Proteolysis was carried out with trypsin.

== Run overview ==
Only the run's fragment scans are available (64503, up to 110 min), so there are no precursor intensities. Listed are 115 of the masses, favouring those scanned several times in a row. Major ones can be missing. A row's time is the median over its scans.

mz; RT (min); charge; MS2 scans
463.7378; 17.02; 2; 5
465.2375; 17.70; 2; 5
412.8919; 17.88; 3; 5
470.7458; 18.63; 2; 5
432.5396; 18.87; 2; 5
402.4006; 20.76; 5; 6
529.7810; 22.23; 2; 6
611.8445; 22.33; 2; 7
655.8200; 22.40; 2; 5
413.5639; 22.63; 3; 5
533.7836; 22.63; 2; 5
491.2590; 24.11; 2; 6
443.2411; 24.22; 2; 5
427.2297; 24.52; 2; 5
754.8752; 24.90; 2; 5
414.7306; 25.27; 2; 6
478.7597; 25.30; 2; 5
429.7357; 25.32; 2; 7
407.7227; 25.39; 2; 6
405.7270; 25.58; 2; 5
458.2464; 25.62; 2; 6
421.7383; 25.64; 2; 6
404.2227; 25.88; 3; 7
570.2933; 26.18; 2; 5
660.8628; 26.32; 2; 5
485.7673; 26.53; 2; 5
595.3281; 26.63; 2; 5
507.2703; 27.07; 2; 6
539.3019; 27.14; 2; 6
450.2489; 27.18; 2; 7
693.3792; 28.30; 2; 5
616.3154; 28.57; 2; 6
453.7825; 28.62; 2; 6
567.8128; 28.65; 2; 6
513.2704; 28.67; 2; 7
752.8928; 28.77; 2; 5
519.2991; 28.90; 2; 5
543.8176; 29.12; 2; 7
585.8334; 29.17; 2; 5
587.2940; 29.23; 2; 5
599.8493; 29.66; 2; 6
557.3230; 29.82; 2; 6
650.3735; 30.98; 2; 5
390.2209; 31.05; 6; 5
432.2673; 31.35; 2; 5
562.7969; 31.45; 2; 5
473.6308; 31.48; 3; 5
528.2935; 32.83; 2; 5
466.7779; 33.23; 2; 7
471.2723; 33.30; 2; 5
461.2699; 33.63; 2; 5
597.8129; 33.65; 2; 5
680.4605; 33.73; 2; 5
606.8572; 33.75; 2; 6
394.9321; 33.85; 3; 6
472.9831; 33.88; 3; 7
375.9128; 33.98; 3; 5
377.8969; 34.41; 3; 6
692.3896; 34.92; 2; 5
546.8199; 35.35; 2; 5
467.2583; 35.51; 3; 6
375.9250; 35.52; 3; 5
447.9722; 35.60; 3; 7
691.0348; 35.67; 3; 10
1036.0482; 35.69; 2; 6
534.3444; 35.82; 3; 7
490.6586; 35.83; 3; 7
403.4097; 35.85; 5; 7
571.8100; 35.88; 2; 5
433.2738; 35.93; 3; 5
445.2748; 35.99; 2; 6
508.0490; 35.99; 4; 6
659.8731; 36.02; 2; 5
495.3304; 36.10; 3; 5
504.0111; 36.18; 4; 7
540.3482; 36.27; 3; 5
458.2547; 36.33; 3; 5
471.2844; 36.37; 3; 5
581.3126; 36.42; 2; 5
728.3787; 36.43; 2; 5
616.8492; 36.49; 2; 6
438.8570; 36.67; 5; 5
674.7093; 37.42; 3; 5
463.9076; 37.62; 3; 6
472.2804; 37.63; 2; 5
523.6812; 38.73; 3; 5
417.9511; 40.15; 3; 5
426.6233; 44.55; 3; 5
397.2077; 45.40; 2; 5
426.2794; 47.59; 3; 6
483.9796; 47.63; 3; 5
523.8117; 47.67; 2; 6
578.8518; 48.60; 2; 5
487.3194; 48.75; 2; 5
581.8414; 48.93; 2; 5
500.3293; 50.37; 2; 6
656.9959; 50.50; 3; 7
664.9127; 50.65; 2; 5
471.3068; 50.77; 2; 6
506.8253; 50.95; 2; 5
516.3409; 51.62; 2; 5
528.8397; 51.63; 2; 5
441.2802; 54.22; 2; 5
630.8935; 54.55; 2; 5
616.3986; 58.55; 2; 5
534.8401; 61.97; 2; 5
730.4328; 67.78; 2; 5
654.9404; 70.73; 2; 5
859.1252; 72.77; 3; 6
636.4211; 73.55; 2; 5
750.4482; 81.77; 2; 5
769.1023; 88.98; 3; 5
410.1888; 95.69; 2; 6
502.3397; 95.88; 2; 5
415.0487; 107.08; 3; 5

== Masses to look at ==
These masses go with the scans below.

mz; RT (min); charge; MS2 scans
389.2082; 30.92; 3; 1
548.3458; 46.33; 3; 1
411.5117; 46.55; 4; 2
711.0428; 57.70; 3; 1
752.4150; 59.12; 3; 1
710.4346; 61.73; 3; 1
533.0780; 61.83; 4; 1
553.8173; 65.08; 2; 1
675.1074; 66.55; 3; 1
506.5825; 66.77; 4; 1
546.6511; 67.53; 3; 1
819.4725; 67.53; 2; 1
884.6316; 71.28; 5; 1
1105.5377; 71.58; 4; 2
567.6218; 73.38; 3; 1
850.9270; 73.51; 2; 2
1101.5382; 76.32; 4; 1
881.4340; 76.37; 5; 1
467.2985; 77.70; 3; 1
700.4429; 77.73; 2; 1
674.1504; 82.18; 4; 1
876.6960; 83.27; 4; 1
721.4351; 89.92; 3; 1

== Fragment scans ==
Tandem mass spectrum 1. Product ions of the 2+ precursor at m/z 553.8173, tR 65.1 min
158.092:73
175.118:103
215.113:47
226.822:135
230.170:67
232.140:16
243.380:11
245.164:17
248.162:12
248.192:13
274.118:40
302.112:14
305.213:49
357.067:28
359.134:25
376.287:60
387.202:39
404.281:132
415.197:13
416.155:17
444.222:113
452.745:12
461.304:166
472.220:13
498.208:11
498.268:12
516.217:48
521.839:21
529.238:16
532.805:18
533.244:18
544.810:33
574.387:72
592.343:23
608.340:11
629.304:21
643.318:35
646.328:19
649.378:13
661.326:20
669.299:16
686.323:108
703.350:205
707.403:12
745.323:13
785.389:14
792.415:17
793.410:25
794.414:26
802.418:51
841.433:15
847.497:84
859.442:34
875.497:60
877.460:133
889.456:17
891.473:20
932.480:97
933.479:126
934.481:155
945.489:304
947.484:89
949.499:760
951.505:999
Sequence: (+304.21)-VGIN(-17.03)GFGR
Certainty: fair, 70%
Fragment annotation:
158.092  y1-NH3
175.118  y1
215.113  y2-NH3
232.140  y2
302.112  int N(-17.03)GF
305.213  intact tag
359.134  int N(-17.03)GFG
376.287  a1
404.281  b1
415.197  int IN(-17.03)GF
461.304  b2
516.217  y5-NH3
533.244  y5
544.810  precursor-H2O++
574.387  b3
629.304  y6-NH3
646.328  y6
686.323  y7-NH3
703.350  y7
847.497  a6
875.497  b6

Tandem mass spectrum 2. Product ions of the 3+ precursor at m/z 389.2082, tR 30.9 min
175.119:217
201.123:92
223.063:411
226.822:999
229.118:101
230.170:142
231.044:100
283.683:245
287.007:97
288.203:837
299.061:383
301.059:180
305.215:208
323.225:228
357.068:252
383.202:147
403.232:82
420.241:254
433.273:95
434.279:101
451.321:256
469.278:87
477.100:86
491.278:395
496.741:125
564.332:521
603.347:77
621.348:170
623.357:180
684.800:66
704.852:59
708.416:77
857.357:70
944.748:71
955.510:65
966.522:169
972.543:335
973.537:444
Sequence: not identified

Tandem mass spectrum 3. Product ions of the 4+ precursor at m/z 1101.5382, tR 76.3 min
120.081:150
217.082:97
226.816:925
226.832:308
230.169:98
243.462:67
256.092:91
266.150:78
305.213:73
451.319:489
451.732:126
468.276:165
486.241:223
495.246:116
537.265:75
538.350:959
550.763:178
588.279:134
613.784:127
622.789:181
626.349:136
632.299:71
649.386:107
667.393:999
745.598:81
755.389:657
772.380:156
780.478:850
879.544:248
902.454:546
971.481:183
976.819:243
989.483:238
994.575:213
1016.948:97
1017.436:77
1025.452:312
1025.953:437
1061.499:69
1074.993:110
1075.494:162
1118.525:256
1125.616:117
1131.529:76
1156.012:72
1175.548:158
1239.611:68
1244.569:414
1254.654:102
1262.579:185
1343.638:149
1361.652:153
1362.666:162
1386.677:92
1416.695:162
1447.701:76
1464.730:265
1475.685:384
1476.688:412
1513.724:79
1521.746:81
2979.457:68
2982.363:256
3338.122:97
Sequence: (+304.21)-YGTEFSEGSVNPPASVK(+304.21)DDEGNEMEMDVIESK(+304.21)
Certainty: firm, 99%
Fragment annotation:
120.081  imm. F
217.082  int SE
266.150  int PPA
305.213  intact tag
451.319  y1
468.276  b1
538.350  y2
626.349  b3
649.386  y3-H2O
667.393  y3
755.389  b4
780.478  y4
879.544  y5
902.454  b5
971.481  b6-H2O
976.819  y21+++
989.483  b6
994.575  y6
1118.525  b7
1125.616  y7
1175.548  b8
1244.569  b9-H2O
1254.654  y8
1262.579  b9
1343.638  b10-H2O
1361.652  b10
1362.666  b10 isotope
1447.701  a11
1464.730  y21++
1475.685  b11
1476.688  b11 isotope
1521.746  y22++

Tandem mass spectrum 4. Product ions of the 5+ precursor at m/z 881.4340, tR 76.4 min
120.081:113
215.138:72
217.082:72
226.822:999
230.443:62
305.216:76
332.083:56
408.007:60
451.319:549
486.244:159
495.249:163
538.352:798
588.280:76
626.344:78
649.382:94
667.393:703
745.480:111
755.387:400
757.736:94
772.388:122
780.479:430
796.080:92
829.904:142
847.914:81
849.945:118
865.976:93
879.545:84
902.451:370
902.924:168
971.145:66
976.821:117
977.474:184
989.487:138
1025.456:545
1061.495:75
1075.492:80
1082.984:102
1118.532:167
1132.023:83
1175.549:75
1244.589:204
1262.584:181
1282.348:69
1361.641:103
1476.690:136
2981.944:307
The same neutral mass as scan 3, in a different charge state and at about the same time. Shared peaks include that scan's b9, b10, y1, y2, y3, y4, y5 and y21+++.
Sequence: (+304.21)-YGTEFSEGSVNPPASVK(+304.21)DDEGNEMEMDVIESK(+304.21)
Certainty: good, 90%
Fragment annotation:
120.081  imm. F
217.082  int SE
305.216  intact tag
451.319  y1
538.352  y2
626.344  b3
649.382  y3-H2O
667.393  y3
755.387  b4
780.479  y4
879.545  y5
902.451  b5
976.821  y21+++
989.487  b6
1118.532  b7
1175.549  b8
1262.584  b9
1361.641  b10

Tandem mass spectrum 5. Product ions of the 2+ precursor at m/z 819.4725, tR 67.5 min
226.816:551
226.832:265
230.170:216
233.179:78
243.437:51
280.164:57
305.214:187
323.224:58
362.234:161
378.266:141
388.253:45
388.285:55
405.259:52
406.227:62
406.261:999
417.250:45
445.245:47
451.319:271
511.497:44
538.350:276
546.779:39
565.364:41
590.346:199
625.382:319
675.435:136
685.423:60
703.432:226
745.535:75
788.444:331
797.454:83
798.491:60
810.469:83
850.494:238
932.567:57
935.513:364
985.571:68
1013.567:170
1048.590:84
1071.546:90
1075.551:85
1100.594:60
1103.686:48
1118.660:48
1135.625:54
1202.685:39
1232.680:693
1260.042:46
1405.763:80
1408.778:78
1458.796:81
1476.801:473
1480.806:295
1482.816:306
Sequence: (+304.21)-TPSIFYSSK(+304.21)
Certainty: firm, 99%
Fragment annotation:
305.214  intact tag
378.266  a1
406.261  b1
445.245  int PSIF
451.319  y1
538.350  y2
590.346  b3
625.382  y3
675.435  a4
685.423  b4-H2O
703.432  b4
788.444  y4
810.469  precursor-H2O++
850.494  b5
935.513  y5
985.571  a6
1013.567  b6
1048.590  y6
1100.594  b7
1135.625  y7
1232.680  y8

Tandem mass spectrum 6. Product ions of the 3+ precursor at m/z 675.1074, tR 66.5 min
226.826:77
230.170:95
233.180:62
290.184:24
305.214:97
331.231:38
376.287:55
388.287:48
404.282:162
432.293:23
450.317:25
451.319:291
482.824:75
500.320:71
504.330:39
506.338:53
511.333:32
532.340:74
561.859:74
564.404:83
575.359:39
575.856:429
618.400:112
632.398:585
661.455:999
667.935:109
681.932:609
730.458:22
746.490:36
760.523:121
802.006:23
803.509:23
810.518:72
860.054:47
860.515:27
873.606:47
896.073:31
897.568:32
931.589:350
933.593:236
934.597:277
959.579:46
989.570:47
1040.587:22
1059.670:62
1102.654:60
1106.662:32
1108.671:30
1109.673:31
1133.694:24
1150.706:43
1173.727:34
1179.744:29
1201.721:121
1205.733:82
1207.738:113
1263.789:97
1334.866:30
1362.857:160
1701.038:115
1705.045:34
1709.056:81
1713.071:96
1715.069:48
Sequence: (+304.21)-VQK(+304.21)GELVPLK(+304.21)
Certainty: firm, 99%
Fragment annotation:
305.214  intact tag
331.231  y3++
376.287  a1
404.282  b1
451.319  y1
482.824  b3++
511.333  b4++
532.340  b2
564.404  y2
575.856  b5++
632.398  b6++
661.455  y3
681.932  b7++
730.458  b8++
746.490  y8++
760.523  y4
802.006  y9-NH3++
810.518  y9++
873.606  y5
1059.670  y7
1150.706  b5
1263.789  b6
1334.866  a7
1362.857  b7

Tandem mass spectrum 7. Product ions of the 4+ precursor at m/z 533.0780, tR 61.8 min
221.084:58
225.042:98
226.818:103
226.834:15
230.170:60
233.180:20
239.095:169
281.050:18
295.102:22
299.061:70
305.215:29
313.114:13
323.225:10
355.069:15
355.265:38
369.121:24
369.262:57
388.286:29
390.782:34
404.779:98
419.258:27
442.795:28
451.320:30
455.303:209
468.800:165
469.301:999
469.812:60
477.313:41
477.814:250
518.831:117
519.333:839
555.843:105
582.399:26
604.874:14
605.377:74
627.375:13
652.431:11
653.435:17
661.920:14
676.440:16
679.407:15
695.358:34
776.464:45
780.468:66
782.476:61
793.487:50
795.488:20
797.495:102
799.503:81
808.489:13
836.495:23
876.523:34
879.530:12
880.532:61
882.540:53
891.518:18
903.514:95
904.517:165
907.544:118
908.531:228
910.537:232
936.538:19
Sequence: (+304.21)-K(+304.21)FPEVIQNNK(+304.21)
Certainty: good, 90%
Fragment annotation:
305.215  intact tag
369.262  b1++
442.795  b2++
451.320  y1
555.843  b4++
605.377  b5++
661.920  b6++
679.407  y3
903.514  y5-NH3

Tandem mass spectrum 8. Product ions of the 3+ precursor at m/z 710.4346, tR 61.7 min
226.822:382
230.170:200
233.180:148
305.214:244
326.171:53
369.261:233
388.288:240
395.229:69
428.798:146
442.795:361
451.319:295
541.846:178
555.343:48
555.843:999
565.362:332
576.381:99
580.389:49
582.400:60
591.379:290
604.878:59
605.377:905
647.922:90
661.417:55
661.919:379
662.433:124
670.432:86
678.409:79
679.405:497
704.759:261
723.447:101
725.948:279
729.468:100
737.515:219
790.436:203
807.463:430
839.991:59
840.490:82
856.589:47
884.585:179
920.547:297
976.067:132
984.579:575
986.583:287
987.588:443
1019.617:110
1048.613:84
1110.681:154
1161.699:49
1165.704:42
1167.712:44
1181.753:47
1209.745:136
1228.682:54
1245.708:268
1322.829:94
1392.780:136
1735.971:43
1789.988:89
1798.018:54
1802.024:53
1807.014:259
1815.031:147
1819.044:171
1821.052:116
Same neutral mass as scan 7, in a different charge state and at about the same time. Shared peaks include scan 7's b1++, b2++, b4++, b5++, b6++, y1 and y3.
Sequence: (+304.21)-K(+304.21)FPEVIQNNK(+304.21)
Certainty: firm, 99%
Fragment annotation:
305.214  intact tag
326.171  int PEV
369.261  b1++
442.795  b2++
451.319  y1
555.843  b4++
565.362  y2
605.377  b5++
661.919  b6++
679.405  y3
704.759  precursor-NH3+++
725.948  b7++
737.515  b1
790.436  y4-NH3
807.463  y4
839.991  b9++
840.490  b9++ isotope
856.589  a2
884.585  b2
920.547  y5
1019.617  y6
1110.681  b4
1181.753  a5
1209.745  b5
1228.682  y8-NH3
1245.708  y8
1322.829  b6
1392.780  y9

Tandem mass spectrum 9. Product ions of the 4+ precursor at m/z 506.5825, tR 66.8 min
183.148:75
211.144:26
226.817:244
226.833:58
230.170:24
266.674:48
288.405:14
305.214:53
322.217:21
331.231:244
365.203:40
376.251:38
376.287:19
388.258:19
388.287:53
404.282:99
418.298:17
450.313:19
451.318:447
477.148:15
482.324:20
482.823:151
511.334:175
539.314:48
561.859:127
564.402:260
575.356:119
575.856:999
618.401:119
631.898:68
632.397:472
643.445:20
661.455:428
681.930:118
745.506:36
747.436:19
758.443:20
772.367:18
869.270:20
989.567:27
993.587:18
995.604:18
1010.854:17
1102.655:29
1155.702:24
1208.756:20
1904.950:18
The same neutral mass as scan 6, at another charge and at about the same time. Recurring here: scan 6's b4++, b5++, b6++, b7++, y1, y2, y3 and y3++.
Sequence: (+304.21)-VQK(+304.21)GELVPLK(+304.21)
Certainty: firm, 99%
Fragment annotation:
183.148  int PL-CO
211.144  int PL
305.214  intact tag
331.231  y3++
376.287  a1
404.282  b1
451.318  y1
482.823  b3++
511.334  b4++
564.402  y2
575.856  b5++
632.397  b6++
643.445  y3-H2O
661.455  y3
681.930  b7++

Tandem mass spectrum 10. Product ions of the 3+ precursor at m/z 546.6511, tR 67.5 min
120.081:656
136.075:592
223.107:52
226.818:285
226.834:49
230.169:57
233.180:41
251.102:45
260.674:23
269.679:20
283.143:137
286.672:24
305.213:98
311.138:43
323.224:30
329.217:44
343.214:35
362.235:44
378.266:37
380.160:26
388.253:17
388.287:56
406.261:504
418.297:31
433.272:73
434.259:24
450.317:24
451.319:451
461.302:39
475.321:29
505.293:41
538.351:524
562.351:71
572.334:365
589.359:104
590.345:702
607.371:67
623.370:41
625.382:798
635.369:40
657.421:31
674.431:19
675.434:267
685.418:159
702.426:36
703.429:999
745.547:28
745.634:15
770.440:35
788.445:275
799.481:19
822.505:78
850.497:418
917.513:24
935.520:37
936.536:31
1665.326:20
The same neutral mass as scan 5, in a different charge state and at about the same time. Shared peaks include scan 5's b3, b4, b5, y1, y2, y3, y4 and y5.
Sequence: (+304.21)-TPSIFYSSK(+304.21)
Certainty: firm, 99%
Fragment annotation:
120.081  imm. F
136.075  imm. Y
223.107  int YS-CO
251.102  int YS
260.674  y2-H2O++
269.679  y2++
283.143  int FY-CO
305.213  intact tag
311.138  int FY
378.266  a1
406.261  b1
451.319  y1
475.321  a2
538.351  y2
562.351  a3
572.334  b3-H2O
590.345  b3
607.371  y3-H2O
625.382  y3
675.434  a4
685.418  b4-H2O
703.429  b4
770.440  y4-H2O
788.445  y4
822.505  a5
850.497  b5
935.520  y5

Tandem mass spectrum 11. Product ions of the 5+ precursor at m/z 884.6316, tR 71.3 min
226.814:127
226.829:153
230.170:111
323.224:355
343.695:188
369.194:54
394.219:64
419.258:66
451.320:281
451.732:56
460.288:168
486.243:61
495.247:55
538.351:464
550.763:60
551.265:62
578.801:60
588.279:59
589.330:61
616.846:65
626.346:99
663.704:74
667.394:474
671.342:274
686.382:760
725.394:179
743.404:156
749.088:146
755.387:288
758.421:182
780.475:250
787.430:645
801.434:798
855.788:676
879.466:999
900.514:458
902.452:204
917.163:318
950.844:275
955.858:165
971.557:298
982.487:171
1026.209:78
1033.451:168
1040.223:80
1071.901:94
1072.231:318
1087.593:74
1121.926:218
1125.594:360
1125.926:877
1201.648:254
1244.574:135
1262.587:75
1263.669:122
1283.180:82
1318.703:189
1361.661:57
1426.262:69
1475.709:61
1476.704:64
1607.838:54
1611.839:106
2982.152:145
Relative to scan 4, this peptide measures about 15.99 Da heavier. The peaks in common include scan 4's b4, b5, b9, b10, y1, y2, y3 and y4.
Sequence: (+304.21)-YGTEFSEGSVNPPASVK(+304.21)DDEGNEM(+15.99)EMDVIESK(+304.21)
Certainty: fair, 75%
Not ruled out: (+304.21)-YGTEFSEGSVNPPASVK(+304.21)DDEGNEMEM(+15.99)DVIESK(+304.21) (speculative, 15%)
Too few site-determining ions to place the modification firmly.
Fragment annotation for the first candidate:
451.320  y1
538.351  y2
626.346  b3
667.394  y3
755.387  b4
780.475  y4
902.452  b5
1244.574  b9-H2O
1262.587  b9
1361.661  b10
1475.709  b11
1476.704  b11 isotope

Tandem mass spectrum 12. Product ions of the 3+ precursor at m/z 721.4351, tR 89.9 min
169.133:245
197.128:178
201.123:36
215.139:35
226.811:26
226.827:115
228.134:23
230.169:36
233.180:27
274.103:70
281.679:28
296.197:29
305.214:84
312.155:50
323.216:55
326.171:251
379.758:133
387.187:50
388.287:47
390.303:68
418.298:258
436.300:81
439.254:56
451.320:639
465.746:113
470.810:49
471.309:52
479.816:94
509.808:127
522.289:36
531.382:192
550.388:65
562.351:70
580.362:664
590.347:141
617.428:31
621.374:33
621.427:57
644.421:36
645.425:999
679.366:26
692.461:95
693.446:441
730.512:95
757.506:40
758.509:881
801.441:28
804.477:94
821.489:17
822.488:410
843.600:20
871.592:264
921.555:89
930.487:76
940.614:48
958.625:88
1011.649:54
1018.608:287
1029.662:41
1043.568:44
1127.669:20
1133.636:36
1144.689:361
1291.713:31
Sequence: (+304.21)-ILNIISADPVELEK(+304.21)
Certainty: firm, 99%
Fragment annotation:
169.133  int PV-CO
197.128  int PV
201.123  int IS
228.134  int LN
274.103  int SAD
281.679  y2-H2O++
305.214  intact tag
312.155  int DPV
326.171  int PVE
387.187  int ISAD
390.303  a1
418.298  b1
439.254  int PVEL
451.320  y1
509.808  y6++
531.382  b2
562.351  y2-H2O
580.362  y2
617.428  a3
645.425  b3
693.446  y3
730.512  a4
758.509  b4
804.477  y4-H2O
822.488  y4
843.600  a5
871.592  b5
921.555  y5
940.614  b6-H2O
958.625  b6
1011.649  b7-H2O
1018.608  y6
1029.662  b7
1127.669  b8-NH3
1133.636  y7
1144.689  b8
1291.713  y9

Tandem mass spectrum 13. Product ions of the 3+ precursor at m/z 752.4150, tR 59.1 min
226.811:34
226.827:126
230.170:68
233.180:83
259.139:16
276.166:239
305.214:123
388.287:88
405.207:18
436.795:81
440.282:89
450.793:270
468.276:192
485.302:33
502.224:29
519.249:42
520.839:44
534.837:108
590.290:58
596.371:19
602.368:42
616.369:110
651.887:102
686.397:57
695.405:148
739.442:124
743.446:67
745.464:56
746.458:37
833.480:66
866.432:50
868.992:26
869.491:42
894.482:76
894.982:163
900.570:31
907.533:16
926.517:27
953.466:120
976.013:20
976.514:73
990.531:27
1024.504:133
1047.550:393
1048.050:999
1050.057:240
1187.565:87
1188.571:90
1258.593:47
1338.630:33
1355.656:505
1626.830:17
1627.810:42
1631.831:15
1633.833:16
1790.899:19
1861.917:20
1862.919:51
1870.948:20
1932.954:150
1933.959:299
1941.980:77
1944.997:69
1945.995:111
Sequence: (+304.21)-YK(+304.21)PAYASLYANETR
Certainty: firm, 99%
Fragment annotation:
259.139  y2-NH3
276.166  y2
305.214  intact tag
405.207  y3
440.282  a1
450.793  b2++
468.276  b1
502.224  y4-NH3
519.249  y4
534.837  b4++
590.290  y5
616.369  b5++
651.887  b6++
686.397  b7-H2O++
695.405  b7++
833.480  b9++
866.432  y7
868.992  b10++
869.491  b10++ isotope
894.482  y13++
900.570  b2
953.466  y8
990.531  b12++
1024.504  y9
1187.565  y10
1188.571  y10 isotope
1258.593  y11
1338.630  y12-NH3
1355.656  y12

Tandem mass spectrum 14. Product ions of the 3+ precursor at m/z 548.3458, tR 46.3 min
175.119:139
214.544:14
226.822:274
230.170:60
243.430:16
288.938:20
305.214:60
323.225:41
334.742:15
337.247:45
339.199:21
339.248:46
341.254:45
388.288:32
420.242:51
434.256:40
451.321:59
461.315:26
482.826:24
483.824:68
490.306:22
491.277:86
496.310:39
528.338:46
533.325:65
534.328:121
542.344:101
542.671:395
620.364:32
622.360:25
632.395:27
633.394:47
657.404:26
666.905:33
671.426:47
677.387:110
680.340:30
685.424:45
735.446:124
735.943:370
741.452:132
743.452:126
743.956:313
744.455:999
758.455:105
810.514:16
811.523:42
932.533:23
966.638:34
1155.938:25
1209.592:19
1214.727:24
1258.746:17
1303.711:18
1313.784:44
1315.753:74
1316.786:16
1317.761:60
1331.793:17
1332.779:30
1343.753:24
Sequence: (+304.21)-RTDK(+304.21)FIVR
Certainty: good, 85%
Fragment annotation:
175.119  y1
305.214  intact tag
339.199  b3++
461.315  b1
483.824  y5++
542.344  precursor-H2O+++
542.671  precursor-NH3+++
620.364  b5-NH3++
677.387  b3
685.424  b6++
966.638  y5

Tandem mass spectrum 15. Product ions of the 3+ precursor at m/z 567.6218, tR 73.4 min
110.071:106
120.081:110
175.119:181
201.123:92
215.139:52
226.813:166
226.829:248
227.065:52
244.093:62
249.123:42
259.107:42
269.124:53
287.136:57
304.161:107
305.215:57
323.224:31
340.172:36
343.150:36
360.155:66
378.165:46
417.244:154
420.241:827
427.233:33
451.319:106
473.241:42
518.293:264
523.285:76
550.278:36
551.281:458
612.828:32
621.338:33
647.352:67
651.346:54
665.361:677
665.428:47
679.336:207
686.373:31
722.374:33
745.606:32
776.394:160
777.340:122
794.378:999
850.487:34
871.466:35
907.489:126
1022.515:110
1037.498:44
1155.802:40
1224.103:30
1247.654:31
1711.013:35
Sequence: (+304.21)-DMQDIEFTIER
Certainty: firm, 99%
Fragment annotation:
120.081  imm. F
175.119  y1
215.139  int TI
244.093  int QD
249.123  int FT
287.136  y2-NH3
304.161  y2
305.215  intact tag
360.155  int EFT-H2O
378.165  int EFT
417.244  y3
420.241  b1
518.293  y4
523.285  a2
551.281  b2
647.352  y5-H2O
651.346  a3
665.361  y5
679.336  b3
776.394  y6-H2O
777.340  b4-NH3
907.489  y7
1022.515  y8

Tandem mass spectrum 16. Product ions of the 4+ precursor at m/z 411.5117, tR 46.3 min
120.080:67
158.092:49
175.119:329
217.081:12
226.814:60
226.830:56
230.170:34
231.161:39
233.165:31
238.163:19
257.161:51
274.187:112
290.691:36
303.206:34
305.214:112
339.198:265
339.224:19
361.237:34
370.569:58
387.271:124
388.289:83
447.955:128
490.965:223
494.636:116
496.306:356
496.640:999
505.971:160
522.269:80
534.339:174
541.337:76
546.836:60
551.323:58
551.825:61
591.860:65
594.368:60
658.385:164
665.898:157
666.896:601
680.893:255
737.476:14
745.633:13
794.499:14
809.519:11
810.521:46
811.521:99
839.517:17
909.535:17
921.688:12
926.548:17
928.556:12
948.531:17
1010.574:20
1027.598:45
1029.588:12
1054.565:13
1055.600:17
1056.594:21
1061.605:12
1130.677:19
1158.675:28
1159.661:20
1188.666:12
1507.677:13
Sequence: (+304.21)-RTDK(+304.21)FIVR
Certainty: firm, 99%
Fragment annotation:
120.080  imm. F
158.092  y1-NH3
175.119  y1
231.161  b1++
257.161  y2-NH3
274.187  y2
305.214  intact tag
339.198  b3++
370.569  b4+++
387.271  y3
534.339  y4
541.337  y6++
546.836  b4-NH3++
591.860  y7++

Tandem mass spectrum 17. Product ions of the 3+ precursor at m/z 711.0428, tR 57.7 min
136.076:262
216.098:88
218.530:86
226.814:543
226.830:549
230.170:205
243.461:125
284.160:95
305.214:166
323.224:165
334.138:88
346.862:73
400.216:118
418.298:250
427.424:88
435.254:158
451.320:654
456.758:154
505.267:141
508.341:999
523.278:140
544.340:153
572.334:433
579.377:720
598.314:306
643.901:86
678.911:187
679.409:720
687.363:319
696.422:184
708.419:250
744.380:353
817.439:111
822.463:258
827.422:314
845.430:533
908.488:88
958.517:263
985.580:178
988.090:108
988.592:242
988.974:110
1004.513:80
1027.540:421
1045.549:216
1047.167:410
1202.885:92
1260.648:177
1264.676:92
Sequence: (+304.21)-DAVN(-17.03)GTISYTNEAGK(+304.21)
Certainty: fair, 70%
Fragment annotation:
136.076  imm. Y
216.098  int TN
305.214  intact tag
451.320  y1
508.341  y2
572.334  b3-H2O
579.377  y3
687.363  b4
708.419  y4
744.380  b5
817.439  a6
822.463  y5
827.422  b6-H2O
845.430  b6
958.517  b7
1027.540  b8-H2O
1045.549  b8

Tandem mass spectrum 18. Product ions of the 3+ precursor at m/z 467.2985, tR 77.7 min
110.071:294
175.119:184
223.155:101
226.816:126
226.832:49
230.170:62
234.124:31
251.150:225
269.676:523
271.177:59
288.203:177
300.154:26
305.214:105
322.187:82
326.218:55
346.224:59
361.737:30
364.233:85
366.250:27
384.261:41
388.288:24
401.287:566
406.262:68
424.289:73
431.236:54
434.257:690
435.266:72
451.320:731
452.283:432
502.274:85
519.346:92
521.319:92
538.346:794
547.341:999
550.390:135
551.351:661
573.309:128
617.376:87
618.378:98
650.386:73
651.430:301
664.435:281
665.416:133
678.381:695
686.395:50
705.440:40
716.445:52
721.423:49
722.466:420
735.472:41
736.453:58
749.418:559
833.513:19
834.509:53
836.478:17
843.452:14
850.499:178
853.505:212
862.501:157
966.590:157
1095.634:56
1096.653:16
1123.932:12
Sequence: (+304.21)-FVLADVK(+304.21)
Certainty: firm, 99%
Fragment annotation:
300.154  int LAD
305.214  intact tag
424.289  a1
451.320  y1
452.283  b1
550.390  y2
551.351  b2
664.435  b3
665.416  y3
735.472  b4
736.453  y4
850.499  b5
Probably mixed in: (+304.21)-ELMALHLLR, 3+, precursor 467.28. Ions: y1 175.119, y2 288.203, y3 401.287, y4 538.346, b2 547.341, y5 651.430, b3 678.381, y6 722.466, b4 749.418, y7 853.505, b5 862.501, y8 966.590

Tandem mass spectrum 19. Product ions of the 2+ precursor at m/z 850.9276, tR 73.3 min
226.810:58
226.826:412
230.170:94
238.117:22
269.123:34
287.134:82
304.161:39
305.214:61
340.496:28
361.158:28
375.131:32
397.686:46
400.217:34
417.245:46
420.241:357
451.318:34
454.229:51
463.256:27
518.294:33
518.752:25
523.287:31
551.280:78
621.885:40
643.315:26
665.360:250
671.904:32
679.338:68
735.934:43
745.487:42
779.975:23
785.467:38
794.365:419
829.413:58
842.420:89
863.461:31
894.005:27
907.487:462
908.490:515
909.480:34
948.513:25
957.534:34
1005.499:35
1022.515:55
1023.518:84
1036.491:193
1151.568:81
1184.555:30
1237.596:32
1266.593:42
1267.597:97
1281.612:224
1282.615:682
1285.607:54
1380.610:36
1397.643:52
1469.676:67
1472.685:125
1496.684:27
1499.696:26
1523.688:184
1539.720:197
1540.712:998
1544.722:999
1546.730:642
The same neutral mass as scan 15, at another charge and at about the same time. Shared peaks include that scan's b2, b3, y2, y3, y4, y5, y7 and y8.
Sequence: (+304.21)-DMQDIEFTIER
Certainty: firm, 99%
Fragment annotation:
287.134  y2-NH3
304.161  y2
305.214  intact tag
375.131  int MQD
400.217  y3-NH3
417.245  y3
420.241  b1
518.294  y4
523.287  a2
551.280  b2
665.360  y5
679.338  b3
794.365  b4
842.420  precursor-NH3++
907.487  y7
908.490  y7 isotope
1022.515  y8
1036.491  b6
1266.593  b8-H2O
1281.612  y10

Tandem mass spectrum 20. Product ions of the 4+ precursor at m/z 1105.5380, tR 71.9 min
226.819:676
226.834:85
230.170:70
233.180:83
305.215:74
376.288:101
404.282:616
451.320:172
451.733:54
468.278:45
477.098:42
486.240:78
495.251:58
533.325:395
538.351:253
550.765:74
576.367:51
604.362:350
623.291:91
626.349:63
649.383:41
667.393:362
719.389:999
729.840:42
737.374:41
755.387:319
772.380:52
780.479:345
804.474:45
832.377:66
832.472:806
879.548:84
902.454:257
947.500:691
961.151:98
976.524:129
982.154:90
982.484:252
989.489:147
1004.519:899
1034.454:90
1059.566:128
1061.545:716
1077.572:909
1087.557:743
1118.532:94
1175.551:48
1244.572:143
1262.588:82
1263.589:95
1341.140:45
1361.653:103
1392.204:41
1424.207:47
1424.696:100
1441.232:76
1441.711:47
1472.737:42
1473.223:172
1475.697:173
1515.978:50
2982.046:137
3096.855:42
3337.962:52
Relative to scan 4, the neutral mass is about 15.99 Da heavier. The peaks in common include that scan's b8, b9, b10, y1, y2, y3, y4 and y5. Moved by the same mass, divided by the ion's charge: scan 4's y21+++ to 982.154.
Sequence: (+304.21)-YGTEFSEGSVNPPASVK(+304.21)DDEGNEMEM(+15.99)DVIESK(+304.21)
Certainty: tentative, 60%
Not ruled out: (+304.21)-YGTEFSEGSVNPPASVK(+304.21)DDEGNEM(+15.99)EMDVIESK(+304.21) (tentative, 40%)
Too few site-determining ions to place the modification firmly.
Fragment annotation for the first candidate:
305.215  intact tag
451.320  y1
468.278  b1
538.351  y2
626.349  b3
649.383  y3-H2O
667.393  y3
737.374  b4-H2O
755.387  b4
780.479  y4
879.548  y5
902.454  b5
982.154  y21+++
982.484  y21+++ isotope
989.489  b6
1118.532  b7
1175.551  b8
1244.572  b9-H2O
1262.588  b9
1263.589  b9 isotope
1361.653  b10
1392.204  y20-CH4SO++
1424.207  y20++
1472.737  y21++
1475.697  b11

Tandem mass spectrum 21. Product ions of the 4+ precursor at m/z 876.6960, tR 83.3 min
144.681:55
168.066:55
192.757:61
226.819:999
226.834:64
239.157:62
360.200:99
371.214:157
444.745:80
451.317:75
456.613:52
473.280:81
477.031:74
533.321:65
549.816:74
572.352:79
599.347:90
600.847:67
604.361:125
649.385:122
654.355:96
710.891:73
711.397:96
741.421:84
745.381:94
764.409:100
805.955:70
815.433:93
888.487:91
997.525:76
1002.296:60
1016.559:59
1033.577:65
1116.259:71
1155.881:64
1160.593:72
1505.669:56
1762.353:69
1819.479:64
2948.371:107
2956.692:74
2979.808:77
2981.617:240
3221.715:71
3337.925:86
Sequence: (+304.21)-LDAHFPLVVWQTGSGTQTNM(+15.99)NANEVIANR
Certainty: good, 90%
Fragment annotation:
360.200  y3
371.214  b4++
444.745  b5++
473.280  y4
533.321  b2
549.816  b7++
572.352  y5
599.347  b8++
604.361  b3
741.421  b4
805.955  b11++
815.433  y7
888.487  b5

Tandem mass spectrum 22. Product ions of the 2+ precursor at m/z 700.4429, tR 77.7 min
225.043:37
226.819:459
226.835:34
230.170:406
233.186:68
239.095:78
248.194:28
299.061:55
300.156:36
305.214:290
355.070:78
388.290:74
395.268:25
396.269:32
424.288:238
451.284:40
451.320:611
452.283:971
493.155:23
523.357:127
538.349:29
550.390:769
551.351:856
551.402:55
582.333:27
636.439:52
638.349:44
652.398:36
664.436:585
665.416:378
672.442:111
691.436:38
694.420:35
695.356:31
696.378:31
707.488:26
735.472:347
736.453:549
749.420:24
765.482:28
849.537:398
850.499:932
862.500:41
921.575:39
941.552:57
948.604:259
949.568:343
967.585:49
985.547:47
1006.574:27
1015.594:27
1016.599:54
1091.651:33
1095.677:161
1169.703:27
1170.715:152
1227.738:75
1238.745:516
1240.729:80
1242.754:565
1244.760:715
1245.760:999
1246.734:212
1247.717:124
The same neutral mass as scan 18, at another charge and at about the same time. Recurring here: that scan's b2, b3, b4, b5, y1, y2, y3 and y4.
Sequence: (+304.21)-FVLADVK(+304.21)
Certainty: firm, 99%
Fragment annotation:
300.156  int LAD
305.214  intact tag
424.288  a1
451.320  y1
452.283  b1
523.357  a2
550.390  y2
551.351  b2
636.439  a3
664.436  b3
665.416  y3
691.436  precursor-H2O++
735.472  b4
736.453  y4
849.537  y5
850.499  b5
921.575  a6
948.604  y6
949.568  b6

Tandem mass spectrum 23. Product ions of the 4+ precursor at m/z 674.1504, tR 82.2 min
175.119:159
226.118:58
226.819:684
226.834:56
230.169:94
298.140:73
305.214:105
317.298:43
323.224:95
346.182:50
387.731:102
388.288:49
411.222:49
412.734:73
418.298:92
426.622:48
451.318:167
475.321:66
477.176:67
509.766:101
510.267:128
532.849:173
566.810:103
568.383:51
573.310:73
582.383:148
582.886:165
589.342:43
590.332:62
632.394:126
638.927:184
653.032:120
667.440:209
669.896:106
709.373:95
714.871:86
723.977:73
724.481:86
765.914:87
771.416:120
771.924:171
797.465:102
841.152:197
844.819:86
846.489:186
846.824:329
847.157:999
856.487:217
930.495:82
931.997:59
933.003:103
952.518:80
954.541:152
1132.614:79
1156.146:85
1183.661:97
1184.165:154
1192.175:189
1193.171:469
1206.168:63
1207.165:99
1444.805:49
Sequence: (+304.21)-LVDK(+304.21)VIGITNEEAISTARR
Certainty: firm, 99%
Fragment annotation:
175.119  y1
305.214  intact tag
387.731  y7++
418.298  b1
532.849  b4++
573.310  y5-NH3
582.383  b5++
582.886  b5++ isotope
590.332  y5
632.394  b3
638.927  b6++
667.440  b7++
669.896  precursor-NH3++++
709.373  y13++
723.977  b8++
724.481  b8++ isotope
765.914  y14++

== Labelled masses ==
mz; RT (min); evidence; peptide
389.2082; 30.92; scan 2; no label
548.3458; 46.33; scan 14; (+304.21)-RTDK(+304.21)FIVR
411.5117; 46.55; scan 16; (+304.21)-RTDK(+304.21)FIVR
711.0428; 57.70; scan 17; (+304.21)-DAVN(-17.03)GTISYTNEAGK(+304.21) (uncertain)
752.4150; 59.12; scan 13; (+304.21)-YK(+304.21)PAYASLYANETR
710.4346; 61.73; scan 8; (+304.21)-K(+304.21)FPEVIQNNK(+304.21)
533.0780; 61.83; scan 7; (+304.21)-K(+304.21)FPEVIQNNK(+304.21)
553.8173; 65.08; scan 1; (+304.21)-VGIN(-17.03)GFGR (uncertain)
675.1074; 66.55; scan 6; (+304.21)-VQK(+304.21)GELVPLK(+304.21)
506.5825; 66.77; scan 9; (+304.21)-VQK(+304.21)GELVPLK(+304.21)
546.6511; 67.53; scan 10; (+304.21)-TPSIFYSSK(+304.21)
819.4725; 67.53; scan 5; (+304.21)-TPSIFYSSK(+304.21)
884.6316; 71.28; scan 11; (+304.21)-YGTEFSEGSVNPPASVK(+304.21)DDEGNEM(+15.99)EMDVIESK(+304.21) (site uncertain)
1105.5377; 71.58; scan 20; (+304.21)-YGTEFSEGSVNPPASVK(+304.21)DDEGNEMEM(+15.99)DVIESK(+304.21) (site uncertain)
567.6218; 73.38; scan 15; (+304.21)-DMQDIEFTIER
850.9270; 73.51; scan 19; (+304.21)-DMQDIEFTIER
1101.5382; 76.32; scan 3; (+304.21)-YGTEFSEGSVNPPASVK(+304.21)DDEGNEMEMDVIESK(+304.21)
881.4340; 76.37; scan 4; (+304.21)-YGTEFSEGSVNPPASVK(+304.21)DDEGNEMEMDVIESK(+304.21)
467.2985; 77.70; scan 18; (+304.21)-FVLADVK(+304.21)
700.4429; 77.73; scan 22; (+304.21)-FVLADVK(+304.21)
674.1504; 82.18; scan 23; (+304.21)-LVDK(+304.21)VIGITNEEAISTARR
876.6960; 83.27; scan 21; (+304.21)-LDAHFPLVVWQTGSGTQTNM(+15.99)NANEVIANR
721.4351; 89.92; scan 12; (+304.21)-ILNIISADPVELEK(+304.21)